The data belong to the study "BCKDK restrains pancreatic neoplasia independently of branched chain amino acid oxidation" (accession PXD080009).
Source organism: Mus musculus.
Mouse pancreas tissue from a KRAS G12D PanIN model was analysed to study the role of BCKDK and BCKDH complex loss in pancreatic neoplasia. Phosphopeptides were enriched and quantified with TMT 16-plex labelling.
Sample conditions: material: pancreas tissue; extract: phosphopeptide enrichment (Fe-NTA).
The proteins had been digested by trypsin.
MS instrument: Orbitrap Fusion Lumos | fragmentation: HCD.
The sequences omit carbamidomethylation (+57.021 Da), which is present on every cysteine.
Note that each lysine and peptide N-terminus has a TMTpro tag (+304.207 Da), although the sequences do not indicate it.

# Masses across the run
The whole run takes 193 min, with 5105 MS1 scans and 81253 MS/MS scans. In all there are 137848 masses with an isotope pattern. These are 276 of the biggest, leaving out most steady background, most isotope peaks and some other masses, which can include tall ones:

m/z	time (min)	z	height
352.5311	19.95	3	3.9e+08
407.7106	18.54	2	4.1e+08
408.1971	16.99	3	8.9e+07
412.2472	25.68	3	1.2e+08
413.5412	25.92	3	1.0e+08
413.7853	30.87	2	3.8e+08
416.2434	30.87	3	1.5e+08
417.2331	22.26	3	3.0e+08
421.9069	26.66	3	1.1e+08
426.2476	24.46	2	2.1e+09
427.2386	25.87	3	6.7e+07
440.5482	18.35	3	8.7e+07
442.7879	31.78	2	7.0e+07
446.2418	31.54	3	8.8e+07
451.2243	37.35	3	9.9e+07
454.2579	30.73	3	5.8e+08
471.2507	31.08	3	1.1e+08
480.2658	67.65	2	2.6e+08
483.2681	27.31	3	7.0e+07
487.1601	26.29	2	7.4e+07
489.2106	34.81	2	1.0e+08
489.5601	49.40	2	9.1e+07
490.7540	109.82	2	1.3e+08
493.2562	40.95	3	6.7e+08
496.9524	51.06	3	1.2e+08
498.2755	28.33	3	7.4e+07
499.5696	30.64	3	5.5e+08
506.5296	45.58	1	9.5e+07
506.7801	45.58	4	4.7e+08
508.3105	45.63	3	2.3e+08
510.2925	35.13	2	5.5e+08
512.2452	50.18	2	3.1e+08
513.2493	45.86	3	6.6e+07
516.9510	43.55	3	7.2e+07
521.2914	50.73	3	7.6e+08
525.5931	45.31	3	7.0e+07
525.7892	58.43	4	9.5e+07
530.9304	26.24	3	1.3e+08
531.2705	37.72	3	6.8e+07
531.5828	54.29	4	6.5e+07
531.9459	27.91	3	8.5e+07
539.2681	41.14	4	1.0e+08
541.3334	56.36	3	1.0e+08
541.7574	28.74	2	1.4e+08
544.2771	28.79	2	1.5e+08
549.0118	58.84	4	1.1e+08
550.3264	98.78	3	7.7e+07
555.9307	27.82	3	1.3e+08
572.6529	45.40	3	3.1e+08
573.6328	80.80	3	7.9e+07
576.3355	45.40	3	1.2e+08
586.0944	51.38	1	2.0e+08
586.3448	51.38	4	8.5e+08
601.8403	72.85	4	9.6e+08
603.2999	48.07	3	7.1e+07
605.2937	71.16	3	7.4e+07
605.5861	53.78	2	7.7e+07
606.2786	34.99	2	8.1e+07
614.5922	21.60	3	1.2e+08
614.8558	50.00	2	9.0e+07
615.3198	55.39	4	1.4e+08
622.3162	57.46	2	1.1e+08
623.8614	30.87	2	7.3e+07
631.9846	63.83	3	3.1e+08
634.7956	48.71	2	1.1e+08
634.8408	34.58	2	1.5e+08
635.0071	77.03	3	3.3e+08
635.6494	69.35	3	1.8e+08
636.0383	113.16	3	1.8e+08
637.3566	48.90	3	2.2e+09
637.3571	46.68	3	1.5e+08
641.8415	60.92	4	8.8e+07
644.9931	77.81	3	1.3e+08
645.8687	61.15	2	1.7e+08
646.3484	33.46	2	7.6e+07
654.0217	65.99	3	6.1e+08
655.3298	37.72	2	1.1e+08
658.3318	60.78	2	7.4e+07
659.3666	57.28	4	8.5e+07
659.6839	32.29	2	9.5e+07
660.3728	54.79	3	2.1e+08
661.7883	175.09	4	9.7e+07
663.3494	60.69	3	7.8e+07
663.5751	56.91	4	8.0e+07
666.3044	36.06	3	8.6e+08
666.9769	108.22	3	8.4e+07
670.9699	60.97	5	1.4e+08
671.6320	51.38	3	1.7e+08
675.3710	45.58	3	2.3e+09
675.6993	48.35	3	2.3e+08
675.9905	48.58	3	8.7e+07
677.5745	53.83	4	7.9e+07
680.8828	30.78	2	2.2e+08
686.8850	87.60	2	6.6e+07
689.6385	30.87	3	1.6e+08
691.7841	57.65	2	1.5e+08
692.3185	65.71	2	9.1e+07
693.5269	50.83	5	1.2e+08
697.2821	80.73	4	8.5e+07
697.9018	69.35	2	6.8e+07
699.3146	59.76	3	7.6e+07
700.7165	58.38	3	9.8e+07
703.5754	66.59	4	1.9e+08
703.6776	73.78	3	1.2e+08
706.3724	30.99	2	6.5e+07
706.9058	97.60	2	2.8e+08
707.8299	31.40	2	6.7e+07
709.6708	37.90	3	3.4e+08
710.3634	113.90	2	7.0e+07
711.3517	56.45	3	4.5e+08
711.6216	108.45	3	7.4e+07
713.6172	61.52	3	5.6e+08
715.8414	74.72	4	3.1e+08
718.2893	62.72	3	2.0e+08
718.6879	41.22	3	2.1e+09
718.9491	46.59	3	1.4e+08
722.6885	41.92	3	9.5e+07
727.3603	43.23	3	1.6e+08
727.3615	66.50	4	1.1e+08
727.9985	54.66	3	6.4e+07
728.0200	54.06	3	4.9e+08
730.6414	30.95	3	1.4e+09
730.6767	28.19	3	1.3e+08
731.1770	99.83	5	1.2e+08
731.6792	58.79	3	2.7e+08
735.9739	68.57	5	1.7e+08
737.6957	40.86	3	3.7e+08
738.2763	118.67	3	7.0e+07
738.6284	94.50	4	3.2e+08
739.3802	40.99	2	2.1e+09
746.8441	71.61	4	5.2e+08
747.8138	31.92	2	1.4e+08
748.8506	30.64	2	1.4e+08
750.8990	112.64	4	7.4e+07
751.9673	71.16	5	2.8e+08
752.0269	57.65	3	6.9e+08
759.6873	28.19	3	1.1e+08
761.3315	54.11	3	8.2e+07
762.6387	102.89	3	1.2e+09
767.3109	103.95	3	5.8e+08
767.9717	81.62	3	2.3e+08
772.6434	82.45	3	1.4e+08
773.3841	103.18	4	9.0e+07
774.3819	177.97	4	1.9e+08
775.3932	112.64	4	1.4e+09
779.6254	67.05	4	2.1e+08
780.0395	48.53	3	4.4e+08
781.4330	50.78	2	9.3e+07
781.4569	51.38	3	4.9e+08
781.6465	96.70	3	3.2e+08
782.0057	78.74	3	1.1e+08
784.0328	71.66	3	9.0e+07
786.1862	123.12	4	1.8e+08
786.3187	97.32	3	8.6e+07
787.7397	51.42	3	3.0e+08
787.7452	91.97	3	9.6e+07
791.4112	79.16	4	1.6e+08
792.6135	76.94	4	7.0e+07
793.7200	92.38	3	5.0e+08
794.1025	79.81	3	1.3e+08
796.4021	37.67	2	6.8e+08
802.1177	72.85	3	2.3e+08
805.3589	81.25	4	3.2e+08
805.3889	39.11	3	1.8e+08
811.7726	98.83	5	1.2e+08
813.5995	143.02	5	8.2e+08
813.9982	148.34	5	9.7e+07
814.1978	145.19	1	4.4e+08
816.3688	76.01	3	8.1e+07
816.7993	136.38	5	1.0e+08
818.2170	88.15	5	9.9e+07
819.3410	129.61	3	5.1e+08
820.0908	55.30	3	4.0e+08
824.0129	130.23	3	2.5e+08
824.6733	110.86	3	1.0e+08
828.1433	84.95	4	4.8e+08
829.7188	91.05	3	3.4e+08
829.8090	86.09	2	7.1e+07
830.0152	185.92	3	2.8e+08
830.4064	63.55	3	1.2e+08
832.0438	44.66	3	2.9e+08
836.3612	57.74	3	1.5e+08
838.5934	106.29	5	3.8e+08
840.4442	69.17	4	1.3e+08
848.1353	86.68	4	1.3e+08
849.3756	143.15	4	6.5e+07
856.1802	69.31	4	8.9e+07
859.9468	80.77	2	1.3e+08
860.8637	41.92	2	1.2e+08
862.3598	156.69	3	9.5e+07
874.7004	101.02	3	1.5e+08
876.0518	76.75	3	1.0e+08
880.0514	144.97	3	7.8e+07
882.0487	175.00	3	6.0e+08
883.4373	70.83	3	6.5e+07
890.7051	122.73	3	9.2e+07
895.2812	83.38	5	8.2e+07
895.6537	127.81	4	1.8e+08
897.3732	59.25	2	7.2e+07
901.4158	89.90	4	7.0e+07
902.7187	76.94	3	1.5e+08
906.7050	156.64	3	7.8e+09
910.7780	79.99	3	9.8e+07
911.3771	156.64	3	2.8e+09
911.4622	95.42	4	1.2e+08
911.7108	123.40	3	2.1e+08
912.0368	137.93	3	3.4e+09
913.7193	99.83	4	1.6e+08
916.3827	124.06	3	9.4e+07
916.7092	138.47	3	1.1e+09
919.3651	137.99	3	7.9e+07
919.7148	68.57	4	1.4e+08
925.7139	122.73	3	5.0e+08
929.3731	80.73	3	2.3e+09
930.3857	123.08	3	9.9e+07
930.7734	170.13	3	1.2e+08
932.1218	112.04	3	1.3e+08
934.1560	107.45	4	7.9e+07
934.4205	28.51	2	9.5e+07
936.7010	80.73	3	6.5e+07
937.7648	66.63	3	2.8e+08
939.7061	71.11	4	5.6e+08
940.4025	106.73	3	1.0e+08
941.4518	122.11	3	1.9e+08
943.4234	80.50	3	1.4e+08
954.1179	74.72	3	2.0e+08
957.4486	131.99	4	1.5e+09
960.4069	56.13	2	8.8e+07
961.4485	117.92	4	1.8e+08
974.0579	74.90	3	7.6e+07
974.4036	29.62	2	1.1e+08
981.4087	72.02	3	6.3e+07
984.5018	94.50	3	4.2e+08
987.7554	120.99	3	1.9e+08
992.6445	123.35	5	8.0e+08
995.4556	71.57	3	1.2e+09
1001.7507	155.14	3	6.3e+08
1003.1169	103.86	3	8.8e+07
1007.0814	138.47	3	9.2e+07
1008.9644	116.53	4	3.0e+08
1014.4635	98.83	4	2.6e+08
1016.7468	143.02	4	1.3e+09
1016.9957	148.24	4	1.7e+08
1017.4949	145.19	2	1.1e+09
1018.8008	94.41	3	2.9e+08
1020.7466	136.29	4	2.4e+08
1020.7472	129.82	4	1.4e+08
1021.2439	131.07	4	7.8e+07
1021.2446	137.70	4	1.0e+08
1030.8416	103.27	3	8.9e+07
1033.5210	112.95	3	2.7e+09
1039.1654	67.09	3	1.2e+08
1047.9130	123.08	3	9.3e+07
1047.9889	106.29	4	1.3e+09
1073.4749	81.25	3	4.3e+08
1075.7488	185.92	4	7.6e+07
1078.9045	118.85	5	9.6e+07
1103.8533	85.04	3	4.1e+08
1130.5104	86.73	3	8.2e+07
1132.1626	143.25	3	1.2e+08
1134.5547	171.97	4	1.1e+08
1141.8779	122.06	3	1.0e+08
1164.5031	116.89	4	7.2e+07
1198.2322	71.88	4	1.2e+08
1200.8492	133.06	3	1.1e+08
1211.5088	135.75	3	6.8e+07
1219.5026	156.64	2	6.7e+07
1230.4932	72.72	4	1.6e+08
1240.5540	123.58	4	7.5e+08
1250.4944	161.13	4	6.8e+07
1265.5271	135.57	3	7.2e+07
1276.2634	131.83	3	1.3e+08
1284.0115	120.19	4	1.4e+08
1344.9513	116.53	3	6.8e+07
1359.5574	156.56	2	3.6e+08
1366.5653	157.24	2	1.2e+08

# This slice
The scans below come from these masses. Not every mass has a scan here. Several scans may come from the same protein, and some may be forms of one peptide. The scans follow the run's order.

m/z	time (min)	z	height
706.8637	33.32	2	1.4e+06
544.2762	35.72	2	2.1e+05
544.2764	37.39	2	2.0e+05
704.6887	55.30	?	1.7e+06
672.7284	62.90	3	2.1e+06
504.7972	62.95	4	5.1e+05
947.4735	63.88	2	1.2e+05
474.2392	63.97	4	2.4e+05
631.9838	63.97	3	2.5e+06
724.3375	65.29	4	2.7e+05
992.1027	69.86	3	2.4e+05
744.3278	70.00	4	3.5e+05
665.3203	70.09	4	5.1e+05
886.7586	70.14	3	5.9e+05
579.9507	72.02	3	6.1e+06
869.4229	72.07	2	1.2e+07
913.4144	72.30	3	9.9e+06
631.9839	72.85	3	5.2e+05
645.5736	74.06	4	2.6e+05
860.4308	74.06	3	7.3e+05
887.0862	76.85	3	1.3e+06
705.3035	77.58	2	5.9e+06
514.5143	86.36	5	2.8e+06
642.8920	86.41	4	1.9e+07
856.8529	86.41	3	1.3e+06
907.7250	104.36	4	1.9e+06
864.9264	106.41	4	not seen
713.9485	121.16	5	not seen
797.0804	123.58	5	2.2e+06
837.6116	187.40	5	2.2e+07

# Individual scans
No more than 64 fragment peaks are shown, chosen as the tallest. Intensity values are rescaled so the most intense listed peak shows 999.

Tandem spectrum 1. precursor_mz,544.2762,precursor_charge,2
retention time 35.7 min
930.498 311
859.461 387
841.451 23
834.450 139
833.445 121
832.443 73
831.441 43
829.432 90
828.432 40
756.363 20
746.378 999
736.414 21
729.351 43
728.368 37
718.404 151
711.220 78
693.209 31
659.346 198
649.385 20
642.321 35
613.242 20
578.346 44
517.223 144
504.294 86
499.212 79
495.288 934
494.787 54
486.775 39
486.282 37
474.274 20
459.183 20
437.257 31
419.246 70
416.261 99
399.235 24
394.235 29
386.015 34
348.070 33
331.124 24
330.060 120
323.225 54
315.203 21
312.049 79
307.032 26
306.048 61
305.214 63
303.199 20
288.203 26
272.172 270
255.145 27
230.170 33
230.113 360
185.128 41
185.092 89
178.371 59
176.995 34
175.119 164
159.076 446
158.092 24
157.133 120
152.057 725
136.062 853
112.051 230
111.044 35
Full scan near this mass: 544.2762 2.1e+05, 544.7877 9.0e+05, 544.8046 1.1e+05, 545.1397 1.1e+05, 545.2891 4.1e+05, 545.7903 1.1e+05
Peptide: SSVAS(+79.97)PR
Estimated confidence: 65%
Runners-up: none
From: Microtubule-associated protein 2 (Map2, P20357), if the peptide is right
Interpreted peaks: [(158.092, "y1-NH3"), (175.119, "y1"), (255.145, "y2-NH3"), (272.172, "y2"), (305.214, "cleaved tag"), (495.288, "precursor-H3PO4 2+"), (578.346, "b3"), (649.385, "b4"), (718.404, "b5-H3PO4")]

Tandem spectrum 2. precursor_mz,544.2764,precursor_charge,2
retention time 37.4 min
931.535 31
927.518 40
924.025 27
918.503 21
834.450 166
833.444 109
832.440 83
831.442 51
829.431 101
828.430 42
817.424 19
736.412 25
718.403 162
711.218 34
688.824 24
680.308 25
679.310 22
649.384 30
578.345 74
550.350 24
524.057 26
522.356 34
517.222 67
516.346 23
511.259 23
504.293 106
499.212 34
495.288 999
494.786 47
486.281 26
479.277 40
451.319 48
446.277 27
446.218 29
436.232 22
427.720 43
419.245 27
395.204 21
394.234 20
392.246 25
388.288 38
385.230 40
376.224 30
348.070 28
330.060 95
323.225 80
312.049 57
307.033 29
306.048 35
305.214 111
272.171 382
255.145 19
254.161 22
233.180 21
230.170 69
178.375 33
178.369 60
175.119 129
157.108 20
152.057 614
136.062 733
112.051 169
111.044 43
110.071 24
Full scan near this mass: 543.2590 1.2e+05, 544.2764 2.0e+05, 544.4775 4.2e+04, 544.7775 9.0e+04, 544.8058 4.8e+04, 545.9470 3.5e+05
Peptide: SSVAS(+79.97)PR
Estimated confidence: 85%
Runners-up: none
From: Microtubule-associated protein 2 (Map2, P20357)
Interpreted peaks: [(157.108, "y1-H2O"), (175.119, "y1"), (254.161, "y2-H2O"), (255.145, "y2-NH3"), (272.171, "y2"), (305.214, "cleaved tag"), (392.246, "b1"), (479.277, "b2"), (495.288, "precursor-H3PO4 2+"), (550.350, "a3"), (578.345, "b3"), (649.384, "b4"), (718.403, "b5-H3PO4")]

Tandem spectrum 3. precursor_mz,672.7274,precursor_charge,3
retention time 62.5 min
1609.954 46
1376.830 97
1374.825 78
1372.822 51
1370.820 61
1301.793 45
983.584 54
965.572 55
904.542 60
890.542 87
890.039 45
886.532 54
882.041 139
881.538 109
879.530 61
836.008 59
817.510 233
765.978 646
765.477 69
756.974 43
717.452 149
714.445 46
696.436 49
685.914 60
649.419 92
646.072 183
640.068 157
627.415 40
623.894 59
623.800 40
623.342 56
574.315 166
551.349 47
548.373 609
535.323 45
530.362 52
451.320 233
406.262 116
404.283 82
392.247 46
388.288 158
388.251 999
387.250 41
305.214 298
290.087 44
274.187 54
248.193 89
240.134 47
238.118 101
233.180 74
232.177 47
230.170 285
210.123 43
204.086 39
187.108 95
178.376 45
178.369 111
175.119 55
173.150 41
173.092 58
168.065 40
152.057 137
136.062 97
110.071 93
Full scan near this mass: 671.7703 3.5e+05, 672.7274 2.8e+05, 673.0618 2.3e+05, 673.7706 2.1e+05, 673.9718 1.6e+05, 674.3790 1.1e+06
Peptide: T(+79.97)PPKSPATPK
Estimated confidence: 95%
Runners-up: none
From: Microtubule-associated protein 2 (Map2, P20357)
Interpreted peaks: [(305.214, "cleaved tag"), (451.320, "y1"), (530.362, "y2-H2O"), (548.373, "y2"), (551.349, "b5-H3PO4 2+"), (627.415, "int. PPK"), (640.068, "precursor-H3PO4 3+"), (649.419, "y3"), (685.914, "b8-H3PO4 2+"), (714.445, "int. PPKS"), (717.452, "y8 2+"), (756.974, "y9-H2O 2+"), (765.978, "y9 2+"), (817.510, "y5"), (886.532, "y6-H2O"), (904.542, "y6"), (1370.820, "b8-H3PO4")]

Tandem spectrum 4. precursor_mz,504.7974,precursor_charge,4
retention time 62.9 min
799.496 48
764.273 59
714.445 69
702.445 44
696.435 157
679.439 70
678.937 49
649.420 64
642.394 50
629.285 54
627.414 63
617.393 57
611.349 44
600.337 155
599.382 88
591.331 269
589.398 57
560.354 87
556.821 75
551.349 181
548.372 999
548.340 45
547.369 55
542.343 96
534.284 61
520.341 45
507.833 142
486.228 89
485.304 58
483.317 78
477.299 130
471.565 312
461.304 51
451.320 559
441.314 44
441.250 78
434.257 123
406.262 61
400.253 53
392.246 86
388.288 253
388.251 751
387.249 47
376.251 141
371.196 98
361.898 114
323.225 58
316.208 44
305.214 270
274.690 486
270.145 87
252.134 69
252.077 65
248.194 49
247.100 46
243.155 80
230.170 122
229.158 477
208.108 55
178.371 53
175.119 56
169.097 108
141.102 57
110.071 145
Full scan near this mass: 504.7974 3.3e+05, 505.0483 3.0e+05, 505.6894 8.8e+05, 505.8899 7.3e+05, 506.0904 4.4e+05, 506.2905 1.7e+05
The same neutral mass as scan 3, in a different charge state and at about the same time. Recurring here: scan 3's y1, y2 and y3.
Peptide: T(+79.97)PPKSPATPK
Estimated confidence: 99%
Runners-up: none
From: Microtubule-associated protein 2 (Map2, P20357)
Interpreted peaks: [(252.134, "int. PAT-H2O"), (270.145, "int. PAT"), (274.690, "y2 2+"), (305.214, "cleaved tag"), (316.208, "y3-H2O 2+"), (400.253, "y5-H2O 2+"), (451.320, "y1"), (485.304, "b2-H3PO4"), (486.228, "b1"), (507.833, "b4-H3PO4 2+"), (548.372, "y2"), (551.349, "b5-H3PO4 2+"), (556.821, "b4 2+"), (591.331, "b5-H2O 2+"), (599.382, "int. PKS-H2O"), (600.337, "b5 2+"), (617.393, "int. PKS"), (627.414, "int. PPK"), (649.420, "y3"), (702.445, "y4-H2O"), (714.445, "int. PPKS"), (799.496, "y5-H2O")]

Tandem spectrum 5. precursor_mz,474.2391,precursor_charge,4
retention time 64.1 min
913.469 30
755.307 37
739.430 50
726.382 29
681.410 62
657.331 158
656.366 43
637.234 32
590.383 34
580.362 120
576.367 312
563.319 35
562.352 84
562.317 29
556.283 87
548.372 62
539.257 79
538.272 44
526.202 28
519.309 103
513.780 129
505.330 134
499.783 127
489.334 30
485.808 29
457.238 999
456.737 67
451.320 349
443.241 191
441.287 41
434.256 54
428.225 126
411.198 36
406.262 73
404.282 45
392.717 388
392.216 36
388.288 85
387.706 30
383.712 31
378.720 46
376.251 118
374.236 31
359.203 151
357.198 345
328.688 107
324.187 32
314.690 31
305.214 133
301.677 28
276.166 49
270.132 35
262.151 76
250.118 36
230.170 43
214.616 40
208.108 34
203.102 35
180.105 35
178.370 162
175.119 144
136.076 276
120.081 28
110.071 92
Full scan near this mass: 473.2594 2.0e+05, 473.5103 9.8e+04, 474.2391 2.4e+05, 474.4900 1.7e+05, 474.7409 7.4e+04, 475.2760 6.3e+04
Peptide: VDHGAEIITQS(+79.97)PSR
Estimated confidence: 99%
Runners-up: none
From: Microtubule-associated protein 2 (Map2, P20357)
Interpreted peaks: [(110.071, "imm(H)"), (175.119, "y1"), (180.105, "y3 2+"), (214.616, "y4-H3PO4 2+"), (262.151, "y2"), (305.214, "cleaved tag"), (328.688, "b3 2+"), (357.198, "b4 2+"), (359.203, "y3"), (383.712, "b5-H2O 2+"), (392.717, "b5 2+"), (404.282, "b1"), (428.225, "y4-H3PO4"), (457.238, "b6 2+"), (513.780, "b7 2+"), (519.309, "b2"), (526.202, "y4"), (556.283, "y5-H3PO4"), (637.234, "y5-NH3"), (656.366, "b3"), (657.331, "y6-H3PO4"), (755.307, "y6"), (913.469, "b6")]

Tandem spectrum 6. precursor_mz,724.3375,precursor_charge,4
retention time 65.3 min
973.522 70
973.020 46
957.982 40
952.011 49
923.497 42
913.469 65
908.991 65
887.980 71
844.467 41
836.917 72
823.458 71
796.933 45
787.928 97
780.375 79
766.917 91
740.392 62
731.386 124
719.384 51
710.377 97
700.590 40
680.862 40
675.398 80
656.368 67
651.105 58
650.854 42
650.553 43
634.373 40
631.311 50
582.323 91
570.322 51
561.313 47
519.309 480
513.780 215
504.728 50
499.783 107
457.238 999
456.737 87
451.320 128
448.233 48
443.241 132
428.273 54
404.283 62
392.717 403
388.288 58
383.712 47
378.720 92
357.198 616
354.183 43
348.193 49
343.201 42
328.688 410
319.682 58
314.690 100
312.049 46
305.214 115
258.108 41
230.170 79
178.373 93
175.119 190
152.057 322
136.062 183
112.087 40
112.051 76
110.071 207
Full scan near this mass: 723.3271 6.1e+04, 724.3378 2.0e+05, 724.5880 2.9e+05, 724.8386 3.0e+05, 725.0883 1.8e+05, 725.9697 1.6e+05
Peptide: VDHGAEIITQS(+79.97)PS(+79.97)RSSVAS(+79.97)PRR
Estimated confidence: 25%
Runners-up: VDHGAEIITQS(+79.97)PSRS(+79.97)SVAS(+79.97)PRR, 20%; VDHGAEIITQS(+79.97)PSRSS(+79.97)VAS(+79.97)PRR, 15%; VDHGAEIITQS(+79.97)PS(+79.97)RS(+79.97)SVASPRR, 5%
From: Microtubule-associated protein 2 (Map2, P20357), if the peptide is right
Interpreted peaks (first sequence): [(110.071, "imm(H)"), (112.087, "imm(R-NH3)"), (175.119, "y1"), (258.108, "int. GAE"), (305.214, "cleaved tag"), (319.682, "b3-H2O 2+"), (328.688, "b3 2+"), (348.193, "b4-H2O 2+"), (357.198, "b4 2+"), (383.712, "b5-H2O 2+"), (392.717, "b5 2+"), (404.283, "b1"), (428.273, "y3"), (448.233, "b6-H2O 2+"), (457.238, "b6 2+"), (513.780, "b7 2+"), (519.309, "b2"), (561.313, "b8-H2O 2+"), (570.322, "b8 2+"), (631.311, "y11-H3PO4 2+"), (656.368, "b3"), (719.384, "b11-H3PO4 2+"), (913.469, "b6")]

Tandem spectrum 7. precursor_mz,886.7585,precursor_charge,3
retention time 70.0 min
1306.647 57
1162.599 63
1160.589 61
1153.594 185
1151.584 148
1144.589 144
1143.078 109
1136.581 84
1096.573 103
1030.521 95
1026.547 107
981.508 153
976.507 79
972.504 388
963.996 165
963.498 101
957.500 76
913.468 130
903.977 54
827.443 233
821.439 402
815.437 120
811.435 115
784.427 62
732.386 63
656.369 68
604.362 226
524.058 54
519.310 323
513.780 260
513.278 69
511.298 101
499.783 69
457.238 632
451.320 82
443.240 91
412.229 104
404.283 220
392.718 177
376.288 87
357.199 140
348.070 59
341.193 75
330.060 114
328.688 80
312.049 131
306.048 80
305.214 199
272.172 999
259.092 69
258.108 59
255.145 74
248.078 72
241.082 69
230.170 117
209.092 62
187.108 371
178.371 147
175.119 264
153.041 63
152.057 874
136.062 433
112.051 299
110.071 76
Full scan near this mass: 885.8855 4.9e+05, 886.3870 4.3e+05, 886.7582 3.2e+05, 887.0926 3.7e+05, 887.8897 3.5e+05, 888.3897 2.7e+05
Compared with scan 5, the neutral mass is about 764.33 Da heavier. Recurring here: scan 5's b3, b3 2+, b4 2+, b5 2+, b6, b6 2+, b7 2+ and y1.
Peptide: VDHGAEIITQS(+79.97)PSRSSVAS(+79.97)PR
Estimated confidence: 75%
Runners-up: VDHGAEIIT(+79.97)QSPSRSSVAS(+79.97)PR, 10%; VDHGAEIITQSPSRSS(+79.97)VAS(+79.97)PR, 5%
From: Microtubule-associated protein 2 (Map2, P20357)
Interpreted peaks (first sequence): [(110.071, "imm(H)"), (175.119, "y1"), (255.145, "y2-NH3"), (258.108, "int. GAE"), (272.172, "y2"), (305.214, "cleaved tag"), (328.688, "b3 2+"), (341.193, "y3-H3PO4"), (357.199, "b4 2+"), (376.288, "a1"), (392.718, "b5 2+"), (404.283, "b1"), (412.229, "y4-H3PO4"), (457.238, "b6 2+"), (511.298, "y5-H3PO4"), (513.278, "y10-H3PO4 2+"), (513.780, "b7 2+"), (519.310, "b2"), (656.369, "b3"), (784.427, "b5"), (811.435, "b13-H3PO4 2+"), (913.468, "b6"), (976.507, "b16-H3PO4 2+"), (1026.547, "b7")]

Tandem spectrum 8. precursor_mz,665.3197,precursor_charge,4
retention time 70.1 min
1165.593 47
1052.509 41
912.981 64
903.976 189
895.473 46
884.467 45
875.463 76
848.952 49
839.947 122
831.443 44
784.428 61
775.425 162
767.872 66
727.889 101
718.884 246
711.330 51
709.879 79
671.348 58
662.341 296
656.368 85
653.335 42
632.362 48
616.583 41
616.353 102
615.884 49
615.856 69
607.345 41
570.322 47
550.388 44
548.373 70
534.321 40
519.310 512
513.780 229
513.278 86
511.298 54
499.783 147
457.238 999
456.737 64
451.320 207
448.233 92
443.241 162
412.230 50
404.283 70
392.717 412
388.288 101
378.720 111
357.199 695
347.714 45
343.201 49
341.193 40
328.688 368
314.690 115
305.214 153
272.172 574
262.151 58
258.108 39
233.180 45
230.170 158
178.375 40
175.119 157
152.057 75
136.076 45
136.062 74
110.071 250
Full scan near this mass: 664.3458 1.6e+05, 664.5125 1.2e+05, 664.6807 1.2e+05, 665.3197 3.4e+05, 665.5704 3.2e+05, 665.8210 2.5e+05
Relative to scan 5, this peptide measures about 764.32 Da heavier. Recurring here: that scan's b2, b3, b3 2+, b4 2+, b5 2+, b6 2+, b7 2+ and y1.
Peptide: VDHGAEIITQS(+79.97)PSRSSVAS(+79.97)PR
Estimated confidence: 75%
Runners-up: VDHGAEIIT(+79.97)QSPSRSSVAS(+79.97)PR, 10%; VDHGAEIITQSPSRSS(+79.97)VAS(+79.97)PR, 5%
From: Microtubule-associated protein 2 (Map2, P20357)
Interpreted peaks (first sequence): [(110.071, "imm(H)"), (175.119, "y1"), (258.108, "int. GAE"), (272.172, "y2"), (305.214, "cleaved tag"), (328.688, "b3 2+"), (341.193, "y3-H3PO4"), (357.199, "b4 2+"), (392.717, "b5 2+"), (404.283, "b1"), (412.230, "y4-H3PO4"), (448.233, "b6-H2O 2+"), (457.238, "b6 2+"), (511.298, "y5-H3PO4"), (513.278, "y10-H3PO4 2+"), (513.780, "b7 2+"), (519.310, "b2"), (570.322, "b8 2+"), (656.368, "b3"), (711.330, "y13-H3PO4 2+"), (767.872, "y14-H3PO4 2+"), (784.428, "b5")]

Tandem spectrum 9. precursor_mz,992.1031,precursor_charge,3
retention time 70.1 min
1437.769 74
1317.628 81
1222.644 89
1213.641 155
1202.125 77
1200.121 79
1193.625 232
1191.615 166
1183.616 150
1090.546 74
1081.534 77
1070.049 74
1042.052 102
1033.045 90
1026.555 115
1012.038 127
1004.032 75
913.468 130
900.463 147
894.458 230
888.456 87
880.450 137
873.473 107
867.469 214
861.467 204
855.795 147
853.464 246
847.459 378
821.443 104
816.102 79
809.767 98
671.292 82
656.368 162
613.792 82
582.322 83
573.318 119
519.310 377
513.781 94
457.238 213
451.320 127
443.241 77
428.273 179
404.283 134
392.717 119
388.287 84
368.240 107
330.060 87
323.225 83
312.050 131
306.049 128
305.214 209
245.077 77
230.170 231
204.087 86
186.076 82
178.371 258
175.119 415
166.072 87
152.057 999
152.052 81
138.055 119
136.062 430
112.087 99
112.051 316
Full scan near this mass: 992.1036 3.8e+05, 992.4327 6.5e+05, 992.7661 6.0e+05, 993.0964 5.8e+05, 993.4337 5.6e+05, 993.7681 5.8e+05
Peptide: VDHGAEIITQS(+79.97)PS(+79.97)RS(+79.97)SVAS(+79.97)PRR
Estimated confidence: 25%
Runners-up: VDHGAEIITQS(+79.97)PS(+79.97)RSS(+79.97)VAS(+79.97)PRR, 25%; VDHGAEIITQS(+79.97)PSRS(+79.97)S(+79.97)VAS(+79.97)PRR, 20%
From: Microtubule-associated protein 2 (Map2, P20357), if the peptide is right
Interpreted peaks (first sequence): [(112.087, "imm(R-NH3)"), (175.119, "y1"), (305.214, "cleaved tag"), (392.717, "b5 2+"), (404.283, "b1"), (428.273, "y3"), (457.238, "b6 2+"), (513.781, "b7 2+"), (519.310, "b2"), (656.368, "b3"), (671.292, "y11-H3PO4 2+"), (913.468, "b6"), (1026.555, "b7"), (1437.769, "b11-H3PO4")]

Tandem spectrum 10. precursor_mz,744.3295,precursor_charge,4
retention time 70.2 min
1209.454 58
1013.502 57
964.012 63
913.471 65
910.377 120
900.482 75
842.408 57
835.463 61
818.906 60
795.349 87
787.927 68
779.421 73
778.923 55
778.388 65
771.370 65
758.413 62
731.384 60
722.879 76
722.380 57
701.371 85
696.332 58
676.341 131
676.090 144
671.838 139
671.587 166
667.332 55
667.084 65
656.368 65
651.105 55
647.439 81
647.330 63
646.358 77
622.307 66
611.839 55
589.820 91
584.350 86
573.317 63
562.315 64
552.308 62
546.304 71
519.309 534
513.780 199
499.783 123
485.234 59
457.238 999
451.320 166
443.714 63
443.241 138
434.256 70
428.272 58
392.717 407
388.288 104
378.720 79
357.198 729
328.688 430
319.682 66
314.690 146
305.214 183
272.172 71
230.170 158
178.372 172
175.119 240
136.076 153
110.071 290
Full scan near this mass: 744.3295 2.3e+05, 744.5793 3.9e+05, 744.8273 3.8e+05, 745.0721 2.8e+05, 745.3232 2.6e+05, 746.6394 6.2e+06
Peptide: VDHGAEIIT(+79.97)QS(+79.97)PS(+79.97)RSSVAS(+79.97)PRR
Estimated confidence: 10%
Runners-up: VDHGAEIIT(+79.97)QS(+79.97)PSRS(+79.97)SVAS(+79.97)PRR, 10%; VDHGAEIITQS(+79.97)PS(+79.97)RS(+79.97)SVAS(+79.97)PRR, 5%; VDHGAEIIT(+79.97)QSPS(+79.97)RS(+79.97)SVAS(+79.97)PRR, 5%
From: Microtubule-associated protein 2 (Map2, P20357), if the peptide is right
Interpreted peaks (first sequence): [(110.071, "imm(H)"), (175.119, "y1"), (305.214, "cleaved tag"), (319.682, "b3-H2O 2+"), (328.688, "b3 2+"), (357.198, "b4 2+"), (392.717, "b5 2+"), (428.272, "y3"), (457.238, "b6 2+"), (513.780, "b7 2+"), (519.309, "b2"), (611.839, "b9-H3PO4 2+"), (656.368, "b3"), (913.471, "b6")]

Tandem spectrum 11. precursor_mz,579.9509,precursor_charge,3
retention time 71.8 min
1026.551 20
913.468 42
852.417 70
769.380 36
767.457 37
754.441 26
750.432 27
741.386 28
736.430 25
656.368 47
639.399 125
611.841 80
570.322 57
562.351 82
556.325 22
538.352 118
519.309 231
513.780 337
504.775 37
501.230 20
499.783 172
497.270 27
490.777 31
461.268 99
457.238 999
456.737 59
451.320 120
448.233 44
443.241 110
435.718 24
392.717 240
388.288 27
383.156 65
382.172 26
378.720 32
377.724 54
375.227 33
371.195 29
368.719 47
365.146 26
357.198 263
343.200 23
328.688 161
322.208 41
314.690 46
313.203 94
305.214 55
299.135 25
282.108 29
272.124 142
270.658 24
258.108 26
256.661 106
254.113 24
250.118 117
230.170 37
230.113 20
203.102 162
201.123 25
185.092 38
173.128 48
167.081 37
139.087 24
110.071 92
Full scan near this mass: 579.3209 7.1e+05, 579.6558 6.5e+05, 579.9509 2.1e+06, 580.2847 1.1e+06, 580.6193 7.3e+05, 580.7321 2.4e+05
Compared with scan 5, the neutral mass is about 156.10 Da lighter. Recurring here: that scan's b2, b3, b3 2+, b4 2+, b5 2+, b6, b6 2+ and b7 2+. Shifted by that mass: that scan's y3 to 203.102 (y2 here).
Peptide: VDHGAEIITQS(+79.97)PS
Estimated confidence: 65%
Runners-up: VDHGAEIIT(+79.97)QSPS, 30%
From: Microtubule-associated protein 2 (Map2, P20357)
Interpreted peaks (first sequence): [(110.071, "imm(H)"), (185.092, "y2-H2O"), (203.102, "y2"), (230.113, "int. TQ"), (258.108, "int. GAE"), (272.124, "y3-H3PO4"), (305.214, "cleaved tag"), (328.688, "b3 2+"), (343.200, "int. ITQ"), (357.198, "b4 2+"), (371.195, "int. GAEI"), (392.717, "b5 2+"), (448.233, "b6-H2O 2+"), (457.238, "b6 2+"), (501.230, "y5-H3PO4"), (504.775, "b7-H2O 2+"), (513.780, "b7 2+"), (519.309, "b2"), (570.322, "b8 2+"), (611.841, "b9-H2O 2+"), (656.368, "b3"), (913.468, "b6"), (1026.551, "b7")]

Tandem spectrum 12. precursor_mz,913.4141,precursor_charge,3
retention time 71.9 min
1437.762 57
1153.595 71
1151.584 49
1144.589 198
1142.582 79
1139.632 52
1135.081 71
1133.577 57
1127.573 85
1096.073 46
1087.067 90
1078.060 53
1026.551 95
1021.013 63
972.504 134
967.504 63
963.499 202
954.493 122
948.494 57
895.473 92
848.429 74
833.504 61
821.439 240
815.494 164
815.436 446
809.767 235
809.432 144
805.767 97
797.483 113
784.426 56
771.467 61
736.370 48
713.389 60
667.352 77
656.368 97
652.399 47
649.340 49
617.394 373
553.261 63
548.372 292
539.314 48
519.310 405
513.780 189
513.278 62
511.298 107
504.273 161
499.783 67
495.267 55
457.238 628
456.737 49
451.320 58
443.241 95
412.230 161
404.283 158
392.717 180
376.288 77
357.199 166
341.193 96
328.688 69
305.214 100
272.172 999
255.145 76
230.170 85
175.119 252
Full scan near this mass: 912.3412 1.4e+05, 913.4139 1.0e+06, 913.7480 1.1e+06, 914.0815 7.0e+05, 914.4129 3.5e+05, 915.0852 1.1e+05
Peptide: VDHGAEIITQS(+79.97)PS(+79.97)RSSVAS(+79.97)PR
Estimated confidence: 35%
Runners-up: VDHGAEIITQS(+79.97)PSRS(+79.97)SVAS(+79.97)PR, 25%; VDHGAEIITQS(+79.97)PSRSS(+79.97)VAS(+79.97)PR, 25%
From: Microtubule-associated protein 2 (Map2, P20357)
Interpreted peaks (first sequence): [(175.119, "y1"), (255.145, "y2-NH3"), (272.172, "y2"), (305.214, "cleaved tag"), (328.688, "b3 2+"), (341.193, "y3-H3PO4"), (357.199, "b4 2+"), (376.288, "a1"), (392.717, "b5 2+"), (404.283, "b1"), (412.230, "y4-H3PO4"), (457.238, "b6 2+"), (511.298, "y5-H3PO4"), (513.780, "b7 2+"), (519.310, "b2"), (553.261, "y10-H3PO4 2+"), (656.368, "b3"), (713.389, "b4"), (784.426, "b5"), (1026.551, "b7"), (1139.632, "b8"), (1437.762, "b11-H3PO4")]

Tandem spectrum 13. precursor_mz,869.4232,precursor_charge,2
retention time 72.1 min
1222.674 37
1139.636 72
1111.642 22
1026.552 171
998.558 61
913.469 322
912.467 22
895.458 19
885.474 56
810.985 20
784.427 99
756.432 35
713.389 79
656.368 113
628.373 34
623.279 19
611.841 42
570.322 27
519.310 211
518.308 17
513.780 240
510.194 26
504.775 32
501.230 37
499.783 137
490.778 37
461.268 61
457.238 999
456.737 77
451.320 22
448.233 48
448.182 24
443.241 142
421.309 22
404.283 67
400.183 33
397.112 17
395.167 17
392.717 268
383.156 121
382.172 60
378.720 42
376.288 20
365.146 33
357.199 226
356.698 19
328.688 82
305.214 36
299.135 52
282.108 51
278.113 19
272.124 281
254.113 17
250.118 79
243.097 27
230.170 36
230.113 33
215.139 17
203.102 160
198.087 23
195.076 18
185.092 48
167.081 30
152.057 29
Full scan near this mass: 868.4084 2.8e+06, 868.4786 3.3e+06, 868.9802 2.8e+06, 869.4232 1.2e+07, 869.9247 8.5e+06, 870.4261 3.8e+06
Relative to scan 5, the neutral mass is about 156.10 Da lighter. The peaks in common include scan 5's b1, b2, b3, b6, b6 2+ and b7 2+. Moved by the same mass: scan 5's y3 to 203.102 (y2 here).
Peptide: VDHGAEIITQS(+79.97)PS
Estimated confidence: 55%
Runners-up: VDHGAEIIT(+79.97)QSPS, 40%
From: Microtubule-associated protein 2 (Map2, P20357)
Interpreted peaks (first sequence): [(185.092, "y2-H2O"), (203.102, "y2"), (215.139, "int. IT"), (230.113, "int. TQ"), (272.124, "y3-H3PO4"), (305.214, "cleaved tag"), (376.288, "a1"), (395.167, "int. HGAE"), (397.112, "int. TQS(+79.97)"), (400.183, "y4-H3PO4"), (404.283, "b1"), (448.233, "b6-H2O 2+"), (457.238, "b6 2+"), (501.230, "y5-H3PO4"), (504.775, "b7-H2O 2+"), (510.194, "int. ITQS(+79.97)"), (513.780, "b7 2+"), (519.310, "b2"), (570.322, "b8 2+"), (611.841, "b9-H2O 2+"), (628.373, "a3"), (656.368, "b3"), (713.389, "b4"), (756.432, "a5"), (784.427, "b5"), (885.474, "a6"), (895.458, "b6-H2O"), (913.469, "b6"), (998.558, "a7"), (1026.552, "b7"), (1111.642, "a8"), (1139.636, "b8"), (1222.674, "b9-H2O")]

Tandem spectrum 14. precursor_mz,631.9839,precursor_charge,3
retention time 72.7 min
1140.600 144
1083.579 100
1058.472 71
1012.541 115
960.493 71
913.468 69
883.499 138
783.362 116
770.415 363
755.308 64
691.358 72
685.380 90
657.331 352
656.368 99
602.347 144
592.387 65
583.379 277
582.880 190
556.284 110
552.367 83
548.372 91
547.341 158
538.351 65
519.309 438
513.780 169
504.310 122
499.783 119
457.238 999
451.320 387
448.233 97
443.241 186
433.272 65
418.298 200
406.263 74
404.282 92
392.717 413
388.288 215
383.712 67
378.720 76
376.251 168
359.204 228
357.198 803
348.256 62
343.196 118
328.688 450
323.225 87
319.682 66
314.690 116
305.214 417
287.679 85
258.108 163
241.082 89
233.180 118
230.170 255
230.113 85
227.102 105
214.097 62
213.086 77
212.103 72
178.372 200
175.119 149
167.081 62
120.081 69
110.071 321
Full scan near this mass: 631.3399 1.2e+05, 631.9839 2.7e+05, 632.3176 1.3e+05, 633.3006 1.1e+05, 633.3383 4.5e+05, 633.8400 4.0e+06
Same neutral mass as scan 5, at another charge, but 9 min later. Shared peaks include scan 5's b4 2+, b5 2+, b6, b6 2+, b7 2+, y1, y3 and y6.
Peptide: VDHGAEIITQS(+79.97)PSR
Estimated confidence: 95%
Runners-up: none
From: Microtubule-associated protein 2 (Map2, P20357)
Interpreted peaks: [(110.071, "imm(H)"), (175.119, "y1"), (212.103, "int. TQ-H2O"), (230.113, "int. TQ"), (258.108, "int. GAE"), (305.214, "cleaved tag"), (319.682, "b3-H2O 2+"), (328.688, "b3 2+"), (343.196, "int. ITQ"), (357.198, "b4 2+"), (359.204, "y3"), (383.712, "b5-H2O 2+"), (392.717, "b5 2+"), (404.282, "b1"), (448.233, "b6-H2O 2+"), (457.238, "b6 2+"), (513.780, "b7 2+"), (519.309, "b2"), (556.284, "y5-H3PO4"), (656.368, "b3"), (657.331, "y6-H3PO4"), (755.308, "y6"), (770.415, "y7-H3PO4"), (883.499, "y8-H3PO4"), (913.468, "b6"), (1012.541, "y9-H3PO4"), (1083.579, "y10-H3PO4"), (1140.600, "y11-H3PO4")]

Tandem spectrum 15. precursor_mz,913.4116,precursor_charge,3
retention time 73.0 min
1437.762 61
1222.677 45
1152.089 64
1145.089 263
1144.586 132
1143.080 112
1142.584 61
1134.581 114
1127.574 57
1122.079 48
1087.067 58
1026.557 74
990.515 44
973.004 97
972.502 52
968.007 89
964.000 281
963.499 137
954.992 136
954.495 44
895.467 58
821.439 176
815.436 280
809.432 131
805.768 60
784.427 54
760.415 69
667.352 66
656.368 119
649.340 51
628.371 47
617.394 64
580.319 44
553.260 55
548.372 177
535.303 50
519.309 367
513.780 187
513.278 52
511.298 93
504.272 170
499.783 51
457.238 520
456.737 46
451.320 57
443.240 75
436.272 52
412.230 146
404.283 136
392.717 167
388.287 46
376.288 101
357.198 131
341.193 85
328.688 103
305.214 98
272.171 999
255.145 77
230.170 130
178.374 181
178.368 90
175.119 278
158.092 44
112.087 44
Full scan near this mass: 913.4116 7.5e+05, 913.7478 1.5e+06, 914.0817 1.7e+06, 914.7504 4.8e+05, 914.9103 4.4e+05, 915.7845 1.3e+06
Peptide: VDHGAEIITQS(+79.97)PS(+79.97)RSSVAS(+79.97)PR
Estimated confidence: 35%
Runners-up: VDHGAEIITQS(+79.97)PSRS(+79.97)SVAS(+79.97)PR, 25%; VDHGAEIITQS(+79.97)PSRSS(+79.97)VAS(+79.97)PR, 25%
From: Microtubule-associated protein 2 (Map2, P20357)
Interpreted peaks (first sequence): [(112.087, "imm(R-NH3)"), (158.092, "y1-NH3"), (175.119, "y1"), (255.145, "y2-NH3"), (272.171, "y2"), (305.214, "cleaved tag"), (328.688, "b3 2+"), (341.193, "y3-H3PO4"), (357.198, "b4 2+"), (376.288, "a1"), (392.717, "b5 2+"), (404.283, "b1"), (412.230, "y4-H3PO4"), (457.238, "b6 2+"), (511.298, "y5-H3PO4"), (513.780, "b7 2+"), (519.309, "b2"), (553.260, "y10-H3PO4 2+"), (628.371, "a3"), (656.368, "b3"), (784.427, "b5"), (1026.557, "b7"), (1222.677, "b9-H2O"), (1437.762, "b11-H3PO4")]

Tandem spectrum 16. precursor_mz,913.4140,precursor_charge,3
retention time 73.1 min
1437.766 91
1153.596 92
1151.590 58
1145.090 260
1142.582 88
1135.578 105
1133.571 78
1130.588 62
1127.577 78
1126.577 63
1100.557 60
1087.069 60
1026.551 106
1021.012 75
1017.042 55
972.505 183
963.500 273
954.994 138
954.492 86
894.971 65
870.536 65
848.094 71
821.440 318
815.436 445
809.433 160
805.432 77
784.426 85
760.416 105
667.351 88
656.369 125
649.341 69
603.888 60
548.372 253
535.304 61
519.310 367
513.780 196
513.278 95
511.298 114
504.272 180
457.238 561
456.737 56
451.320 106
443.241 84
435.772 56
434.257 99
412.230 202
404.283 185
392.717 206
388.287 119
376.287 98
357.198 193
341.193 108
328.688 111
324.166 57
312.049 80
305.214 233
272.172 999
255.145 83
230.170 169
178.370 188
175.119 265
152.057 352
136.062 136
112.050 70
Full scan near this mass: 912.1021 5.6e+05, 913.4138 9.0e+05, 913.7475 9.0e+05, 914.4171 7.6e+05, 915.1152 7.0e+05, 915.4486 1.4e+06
Peptide: VDHGAEIITQS(+79.97)PS(+79.97)RSSVAS(+79.97)PR
Estimated confidence: 20%
Runners-up: VDHGAEIITQS(+79.97)PSRS(+79.97)SVAS(+79.97)PR, 15%; VDHGAEIITQS(+79.97)PSRSS(+79.97)VAS(+79.97)PR, 15%; VDHGAEIIT(+79.97)QS(+79.97)PSRSSVAS(+79.97)PR, 10%
From: Microtubule-associated protein 2 (Map2, P20357), if the peptide is right
Interpreted peaks (first sequence): [(175.119, "y1"), (255.145, "y2-NH3"), (272.172, "y2"), (305.214, "cleaved tag"), (328.688, "b3 2+"), (341.193, "y3-H3PO4"), (357.198, "b4 2+"), (376.287, "a1"), (392.717, "b5 2+"), (404.283, "b1"), (412.230, "y4-H3PO4"), (457.238, "b6 2+"), (511.298, "y5-H3PO4"), (513.780, "b7 2+"), (519.310, "b2"), (656.369, "b3"), (784.426, "b5"), (1026.551, "b7"), (1437.766, "b11-H3PO4")]

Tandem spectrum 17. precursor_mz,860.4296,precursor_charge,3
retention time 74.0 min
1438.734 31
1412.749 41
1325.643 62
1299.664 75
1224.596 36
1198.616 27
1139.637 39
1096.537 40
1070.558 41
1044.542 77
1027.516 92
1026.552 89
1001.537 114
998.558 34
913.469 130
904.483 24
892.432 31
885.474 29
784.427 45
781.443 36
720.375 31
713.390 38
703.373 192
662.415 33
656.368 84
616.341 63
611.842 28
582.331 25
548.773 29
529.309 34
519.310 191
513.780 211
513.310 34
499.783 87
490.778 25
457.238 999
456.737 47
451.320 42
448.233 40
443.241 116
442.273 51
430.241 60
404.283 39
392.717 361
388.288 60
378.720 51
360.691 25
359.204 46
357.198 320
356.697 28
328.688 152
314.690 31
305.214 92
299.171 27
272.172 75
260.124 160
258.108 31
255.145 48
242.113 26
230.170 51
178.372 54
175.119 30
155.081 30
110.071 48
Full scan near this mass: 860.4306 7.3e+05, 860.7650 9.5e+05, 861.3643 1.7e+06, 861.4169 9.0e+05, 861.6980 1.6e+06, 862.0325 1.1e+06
Relative to scan 14, the neutral mass is about 685.34 Da heavier. Recurring here: that scan's b3, b3 2+, b4 2+, b5 2+, b6, b6 2+, b7 2+ and y1.
Peptide: VDHGAEIIT(+79.97)Q(+0.98)SPSRSSVASPR
Estimated confidence: 85%
Runners-up: none
From: Microtubule-associated protein 2 (Map2, P20357)
Interpreted peaks: [(110.071, "imm(H)"), (175.119, "y1"), (255.145, "y2-NH3"), (258.108, "int. GAE"), (272.172, "y2"), (305.214, "cleaved tag"), (328.688, "b3 2+"), (357.198, "b4 2+"), (359.204, "y3"), (392.717, "b5 2+"), (404.283, "b1"), (430.241, "y4"), (448.233, "b6-H2O 2+"), (457.238, "b6 2+"), (513.780, "b7 2+"), (519.310, "b2"), (529.309, "y5"), (611.842, "b9-H3PO4 2+"), (616.341, "y6"), (656.368, "b3"), (703.373, "y7"), (713.390, "b4"), (784.427, "b5"), (885.474, "a6"), (913.469, "b6"), (998.558, "a7"), (1026.552, "b7"), (1139.637, "b8")]

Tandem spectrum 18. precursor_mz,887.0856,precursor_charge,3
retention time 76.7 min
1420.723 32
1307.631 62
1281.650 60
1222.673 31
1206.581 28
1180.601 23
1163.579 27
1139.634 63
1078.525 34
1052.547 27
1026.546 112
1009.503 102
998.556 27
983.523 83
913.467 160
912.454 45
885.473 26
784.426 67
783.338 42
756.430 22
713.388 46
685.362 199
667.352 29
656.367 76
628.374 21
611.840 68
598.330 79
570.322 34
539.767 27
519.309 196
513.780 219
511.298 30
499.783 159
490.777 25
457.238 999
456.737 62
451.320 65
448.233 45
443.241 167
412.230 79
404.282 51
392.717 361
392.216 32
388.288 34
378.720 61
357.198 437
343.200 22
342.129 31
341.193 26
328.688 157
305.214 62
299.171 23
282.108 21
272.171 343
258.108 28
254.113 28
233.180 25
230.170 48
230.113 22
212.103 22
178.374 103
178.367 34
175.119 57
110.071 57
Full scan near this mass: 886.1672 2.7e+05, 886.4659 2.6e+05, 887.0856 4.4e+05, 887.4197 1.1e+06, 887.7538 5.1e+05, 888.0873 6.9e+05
Peptide: VDHGAEIITQ(+0.98)S(+79.97)PSRSSVAS(+79.97)PR
Estimated confidence: 45%
Runners-up: VDHGAEIIT(+79.97)QSPSRSSVAS(+79.97)PR isolated at M+1, 20%; VDHGAEIITQS(+79.97)PSRSSVAS(+79.97)PR isolated at M+1, 15%
From: Microtubule-associated protein 2 (Map2, P20357)
Interpreted peaks (first sequence): [(110.071, "imm(H)"), (175.119, "y1"), (258.108, "int. GAE"), (272.171, "y2"), (305.214, "cleaved tag"), (328.688, "b3 2+"), (341.193, "y3-H3PO4"), (357.198, "b4 2+"), (392.717, "b5 2+"), (404.282, "b1"), (412.230, "y4-H3PO4"), (448.233, "b6-H2O 2+"), (457.238, "b6 2+"), (511.298, "y5-H3PO4"), (513.780, "b7 2+"), (519.309, "b2"), (570.322, "b8 2+"), (598.330, "y6-H3PO4"), (611.840, "b9-H2O 2+"), (628.374, "a3"), (656.367, "b3"), (685.362, "b10 2+"), (713.388, "b4"), (756.430, "a5"), (783.338, "y7"), (784.426, "b5"), (885.473, "a6"), (913.467, "b6"), (998.556, "a7"), (1026.546, "b7"), (1139.634, "b8"), (1222.673, "b9-H2O")]

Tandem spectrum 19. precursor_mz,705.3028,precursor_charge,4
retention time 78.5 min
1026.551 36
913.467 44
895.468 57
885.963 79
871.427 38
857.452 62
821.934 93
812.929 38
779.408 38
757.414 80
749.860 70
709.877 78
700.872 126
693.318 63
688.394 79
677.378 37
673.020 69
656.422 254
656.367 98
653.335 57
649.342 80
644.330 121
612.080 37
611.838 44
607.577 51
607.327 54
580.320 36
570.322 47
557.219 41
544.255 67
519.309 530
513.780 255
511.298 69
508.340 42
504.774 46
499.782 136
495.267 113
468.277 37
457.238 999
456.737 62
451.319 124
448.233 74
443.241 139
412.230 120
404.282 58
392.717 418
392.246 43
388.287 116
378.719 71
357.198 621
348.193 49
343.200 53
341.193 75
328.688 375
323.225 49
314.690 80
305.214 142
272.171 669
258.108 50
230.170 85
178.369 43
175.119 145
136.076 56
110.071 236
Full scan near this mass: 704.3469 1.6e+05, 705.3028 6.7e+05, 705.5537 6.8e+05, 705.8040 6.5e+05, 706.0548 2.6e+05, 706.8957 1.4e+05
Peptide: VDHGAEIIT(+79.97)QS(+79.97)PSRSS(+79.97)VAS(+79.97)PR
Estimated confidence: 15%
Runners-up: VDHGAEIIT(+79.97)QS(+79.97)PSRS(+79.97)SVAS(+79.97)PR, 15%; VDHGAEIIT(+79.97)QS(+79.97)PS(+79.97)RSSVAS(+79.97)PR, 10%; VDHGAEIITQS(+79.97)PSRS(+79.97)S(+79.97)VAS(+79.97)PR, 10%
From: Microtubule-associated protein 2 (Map2, P20357), if the peptide is right
Interpreted peaks (first sequence): [(110.071, "imm(H)"), (175.119, "y1"), (258.108, "int. GAE"), (272.171, "y2"), (305.214, "cleaved tag"), (328.688, "b3 2+"), (341.193, "y3-H3PO4"), (348.193, "b4-H2O 2+"), (357.198, "b4 2+"), (392.717, "b5 2+"), (404.282, "b1"), (412.230, "y4-H3PO4"), (448.233, "b6-H2O 2+"), (457.238, "b6 2+"), (504.774, "b7-H2O 2+"), (511.298, "y5-H3PO4"), (513.780, "b7 2+"), (519.309, "b2"), (570.322, "b8 2+"), (611.838, "b9-H3PO4 2+"), (656.367, "b3"), (913.467, "b6"), (1026.551, "b7")]

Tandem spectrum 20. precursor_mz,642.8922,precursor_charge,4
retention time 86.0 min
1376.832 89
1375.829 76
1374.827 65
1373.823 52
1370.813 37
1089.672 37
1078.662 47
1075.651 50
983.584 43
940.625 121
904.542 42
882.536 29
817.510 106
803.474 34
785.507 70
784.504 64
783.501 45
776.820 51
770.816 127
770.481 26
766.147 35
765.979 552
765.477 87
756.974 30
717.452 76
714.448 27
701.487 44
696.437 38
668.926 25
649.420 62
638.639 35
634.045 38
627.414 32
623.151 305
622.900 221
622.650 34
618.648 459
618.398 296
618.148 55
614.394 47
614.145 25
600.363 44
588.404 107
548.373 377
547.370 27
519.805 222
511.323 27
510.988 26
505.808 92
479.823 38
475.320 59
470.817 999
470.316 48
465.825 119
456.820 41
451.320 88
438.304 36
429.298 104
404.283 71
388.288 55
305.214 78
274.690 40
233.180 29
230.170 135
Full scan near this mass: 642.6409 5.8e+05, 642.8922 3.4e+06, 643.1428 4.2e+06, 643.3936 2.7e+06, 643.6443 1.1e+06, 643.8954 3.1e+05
Relative to scan 4, the neutral mass is about 552.38 Da heavier. Shared peaks include that scan's y1, y2, y2 2+ and y3.
Peptide: VAIIRT(+79.97)PPKSPATPK
Estimated confidence: 99%
Runners-up: none
From: Microtubule-associated protein 2 (Map2, P20357)
Interpreted peaks: [(274.690, "y2 2+"), (305.214, "cleaved tag"), (404.283, "b1"), (429.298, "b5 2+"), (451.320, "y1"), (470.817, "b6-H3PO4 2+"), (475.320, "b2"), (510.988, "y9 3+"), (511.323, "y9 3+ isotope"), (519.805, "b6 2+"), (548.373, "y2"), (588.404, "b3"), (618.398, "precursor-H3PO4 4+"), (618.648, "precursor-H3PO4 4+ isotope"), (627.414, "int. PPK"), (638.639, "precursor-NH3 4+"), (649.420, "y3"), (668.926, "y7 2+"), (701.487, "b4"), (714.448, "int. PPKS"), (717.452, "y8 2+"), (756.974, "y9-H2O 2+"), (765.979, "y9 2+"), (817.510, "y5"), (882.536, "int. PPKSPA"), (904.542, "y6"), (940.625, "b6-H3PO4")]

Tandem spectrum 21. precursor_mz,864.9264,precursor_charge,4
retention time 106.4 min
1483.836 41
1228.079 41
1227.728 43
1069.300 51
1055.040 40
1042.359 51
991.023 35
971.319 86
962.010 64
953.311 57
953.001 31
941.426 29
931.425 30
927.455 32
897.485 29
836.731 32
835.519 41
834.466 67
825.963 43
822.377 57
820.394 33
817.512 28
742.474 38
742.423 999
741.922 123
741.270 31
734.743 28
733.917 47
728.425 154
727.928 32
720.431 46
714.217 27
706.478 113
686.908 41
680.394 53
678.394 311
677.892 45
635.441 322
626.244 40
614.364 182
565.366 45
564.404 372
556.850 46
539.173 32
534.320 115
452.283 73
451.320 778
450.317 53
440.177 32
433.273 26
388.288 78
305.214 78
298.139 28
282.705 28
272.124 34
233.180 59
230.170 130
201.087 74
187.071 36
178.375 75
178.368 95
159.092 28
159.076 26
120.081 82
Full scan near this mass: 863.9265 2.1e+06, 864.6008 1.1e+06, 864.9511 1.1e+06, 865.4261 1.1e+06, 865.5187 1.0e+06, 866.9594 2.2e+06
Peptide: unassigned

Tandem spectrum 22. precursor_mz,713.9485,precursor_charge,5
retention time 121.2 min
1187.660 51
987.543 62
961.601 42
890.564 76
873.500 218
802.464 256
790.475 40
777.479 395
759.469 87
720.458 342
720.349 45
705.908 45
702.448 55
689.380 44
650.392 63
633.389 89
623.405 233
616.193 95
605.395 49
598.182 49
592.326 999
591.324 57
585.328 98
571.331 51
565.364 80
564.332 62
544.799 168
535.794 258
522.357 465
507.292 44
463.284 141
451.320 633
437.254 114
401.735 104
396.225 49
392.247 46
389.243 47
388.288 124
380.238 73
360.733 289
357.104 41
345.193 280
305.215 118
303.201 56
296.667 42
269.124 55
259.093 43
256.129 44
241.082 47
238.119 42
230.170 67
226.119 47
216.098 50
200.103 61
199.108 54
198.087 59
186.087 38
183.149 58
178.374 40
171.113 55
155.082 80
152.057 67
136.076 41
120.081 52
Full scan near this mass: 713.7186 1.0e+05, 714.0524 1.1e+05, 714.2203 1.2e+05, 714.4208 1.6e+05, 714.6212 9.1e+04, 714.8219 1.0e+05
Peptide: unknown

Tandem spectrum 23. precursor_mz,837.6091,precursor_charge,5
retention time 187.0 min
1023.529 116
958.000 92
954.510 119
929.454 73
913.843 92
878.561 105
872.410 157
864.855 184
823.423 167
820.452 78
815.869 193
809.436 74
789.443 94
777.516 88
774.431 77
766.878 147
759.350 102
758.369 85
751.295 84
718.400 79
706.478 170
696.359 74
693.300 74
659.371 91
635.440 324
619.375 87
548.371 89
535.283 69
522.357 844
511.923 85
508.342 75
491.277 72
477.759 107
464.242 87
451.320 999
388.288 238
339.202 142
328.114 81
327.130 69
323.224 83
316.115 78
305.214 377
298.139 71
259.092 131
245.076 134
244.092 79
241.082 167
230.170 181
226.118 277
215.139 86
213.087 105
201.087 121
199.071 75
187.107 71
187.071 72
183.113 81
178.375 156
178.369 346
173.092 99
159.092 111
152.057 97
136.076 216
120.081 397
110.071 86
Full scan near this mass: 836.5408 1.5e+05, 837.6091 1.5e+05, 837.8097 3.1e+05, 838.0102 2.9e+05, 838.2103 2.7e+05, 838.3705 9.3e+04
Peptide: RLS(+79.97)NVS(+79.97)S(+79.97)S(+79.97)GSINLLESPQLATLAEDVTAALAK
Estimated confidence: 25%
Runners-up: RLS(+79.97)NVS(+79.97)S(+79.97)SGS(+79.97)INLLESPQLATLAEDVTAALAK, 25%; RLS(+79.97)NVS(+79.97)SS(+79.97)GS(+79.97)INLLESPQLATLAEDVTAALAK, 25%; RLS(+79.97)NVSS(+79.97)S(+79.97)GS(+79.97)INLLESPQLATLAEDVTAALAK, 10%
From: Microtubule-associated protein 2 (Map2, P20357)
Interpreted peaks (first sequence): [(305.214, "cleaved tag"), (316.115, "int. AED"), (339.202, "int. PQL"), (451.320, "y1"), (477.759, "b5 2+"), (522.357, "y2"), (635.440, "y3"), (706.478, "y4"), (751.295, "b10-H3PO4 2+"), (777.516, "y5"), (864.855, "b12-H3PO4 2+"), (878.561, "y6"), (913.843, "b12 2+"), (954.510, "b5"), (1023.529, "b6-H3PO4")]

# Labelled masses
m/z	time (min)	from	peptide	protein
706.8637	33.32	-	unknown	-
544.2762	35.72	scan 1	SSVAS(+79.97)PR (uncertain)	Map2, if the peptide is right
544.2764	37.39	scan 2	SSVAS(+79.97)PR	Map2
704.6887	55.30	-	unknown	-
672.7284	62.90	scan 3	T(+79.97)PPKSPATPK	Map2
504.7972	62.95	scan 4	T(+79.97)PPKSPATPK	Map2
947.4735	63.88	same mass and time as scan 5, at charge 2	VDHGAEIITQS(+79.97)PSR	Map2
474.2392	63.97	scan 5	VDHGAEIITQS(+79.97)PSR	Map2
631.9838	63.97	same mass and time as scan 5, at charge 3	VDHGAEIITQS(+79.97)PSR	Map2
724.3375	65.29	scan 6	VDHGAEIITQS(+79.97)PS(+79.97)RSSVAS(+79.97)PRR (only a guess)	Map2, if the peptide is right
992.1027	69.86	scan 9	VDHGAEIITQS(+79.97)PS(+79.97)RS(+79.97)SVAS(+79.97)PRR (only a guess)	Map2, if the peptide is right
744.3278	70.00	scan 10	VDHGAEIIT(+79.97)QS(+79.97)PS(+79.97)RSSVAS(+79.97)PRR (only a guess)	Map2, if the peptide is right
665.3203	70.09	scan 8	VDHGAEIITQS(+79.97)PSRSSVAS(+79.97)PR (site uncertain)	Map2
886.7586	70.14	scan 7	VDHGAEIITQS(+79.97)PSRSSVAS(+79.97)PR (site uncertain)	Map2
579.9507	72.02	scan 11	VDHGAEIITQS(+79.97)PS (site uncertain)	Map2
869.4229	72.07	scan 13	VDHGAEIITQS(+79.97)PS (site uncertain)	Map2
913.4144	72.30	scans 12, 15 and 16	VDHGAEIITQS(+79.97)PS(+79.97)RSSVAS(+79.97)PR (site uncertain)	Map2
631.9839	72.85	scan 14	VDHGAEIITQS(+79.97)PSR	Map2
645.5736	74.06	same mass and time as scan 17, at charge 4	VDHGAEIIT(+79.97)Q(+0.98)SPSRSSVASPR	Map2
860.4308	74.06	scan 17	VDHGAEIIT(+79.97)Q(+0.98)SPSRSSVASPR	Map2
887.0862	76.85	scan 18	VDHGAEIITQ(+0.98)S(+79.97)PSRSSVAS(+79.97)PR (modification uncertain)	Map2
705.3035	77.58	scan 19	VDHGAEIIT(+79.97)QS(+79.97)PSRSS(+79.97)VAS(+79.97)PR (only a guess)	Map2, if the peptide is right
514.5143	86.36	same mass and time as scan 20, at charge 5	VAIIRT(+79.97)PPKSPATPK	Map2
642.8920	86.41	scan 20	VAIIRT(+79.97)PPKSPATPK	Map2
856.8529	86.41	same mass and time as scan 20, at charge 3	VAIIRT(+79.97)PPKSPATPK	Map2
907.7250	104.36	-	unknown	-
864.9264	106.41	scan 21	unknown	-
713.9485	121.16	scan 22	unknown	-
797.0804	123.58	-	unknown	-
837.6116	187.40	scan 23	RLS(+79.97)NVS(+79.97)S(+79.97)S(+79.97)GSINLLESPQLATLAEDVTAALAK (site uncertain)	Map2

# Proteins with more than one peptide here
- Scans 2, 3, 4, 5, 7, 8, 11, 12, 13, 14, 15, 17, 18, 20 and 23: 7 peptides of Microtubule-associated protein 2 (Map2, P20357). These scans cover residues 1645-1659 and 1773-1825 of its 1828 residues. Scans 1, 6, 9, 10, 16 and 19 may belong here too.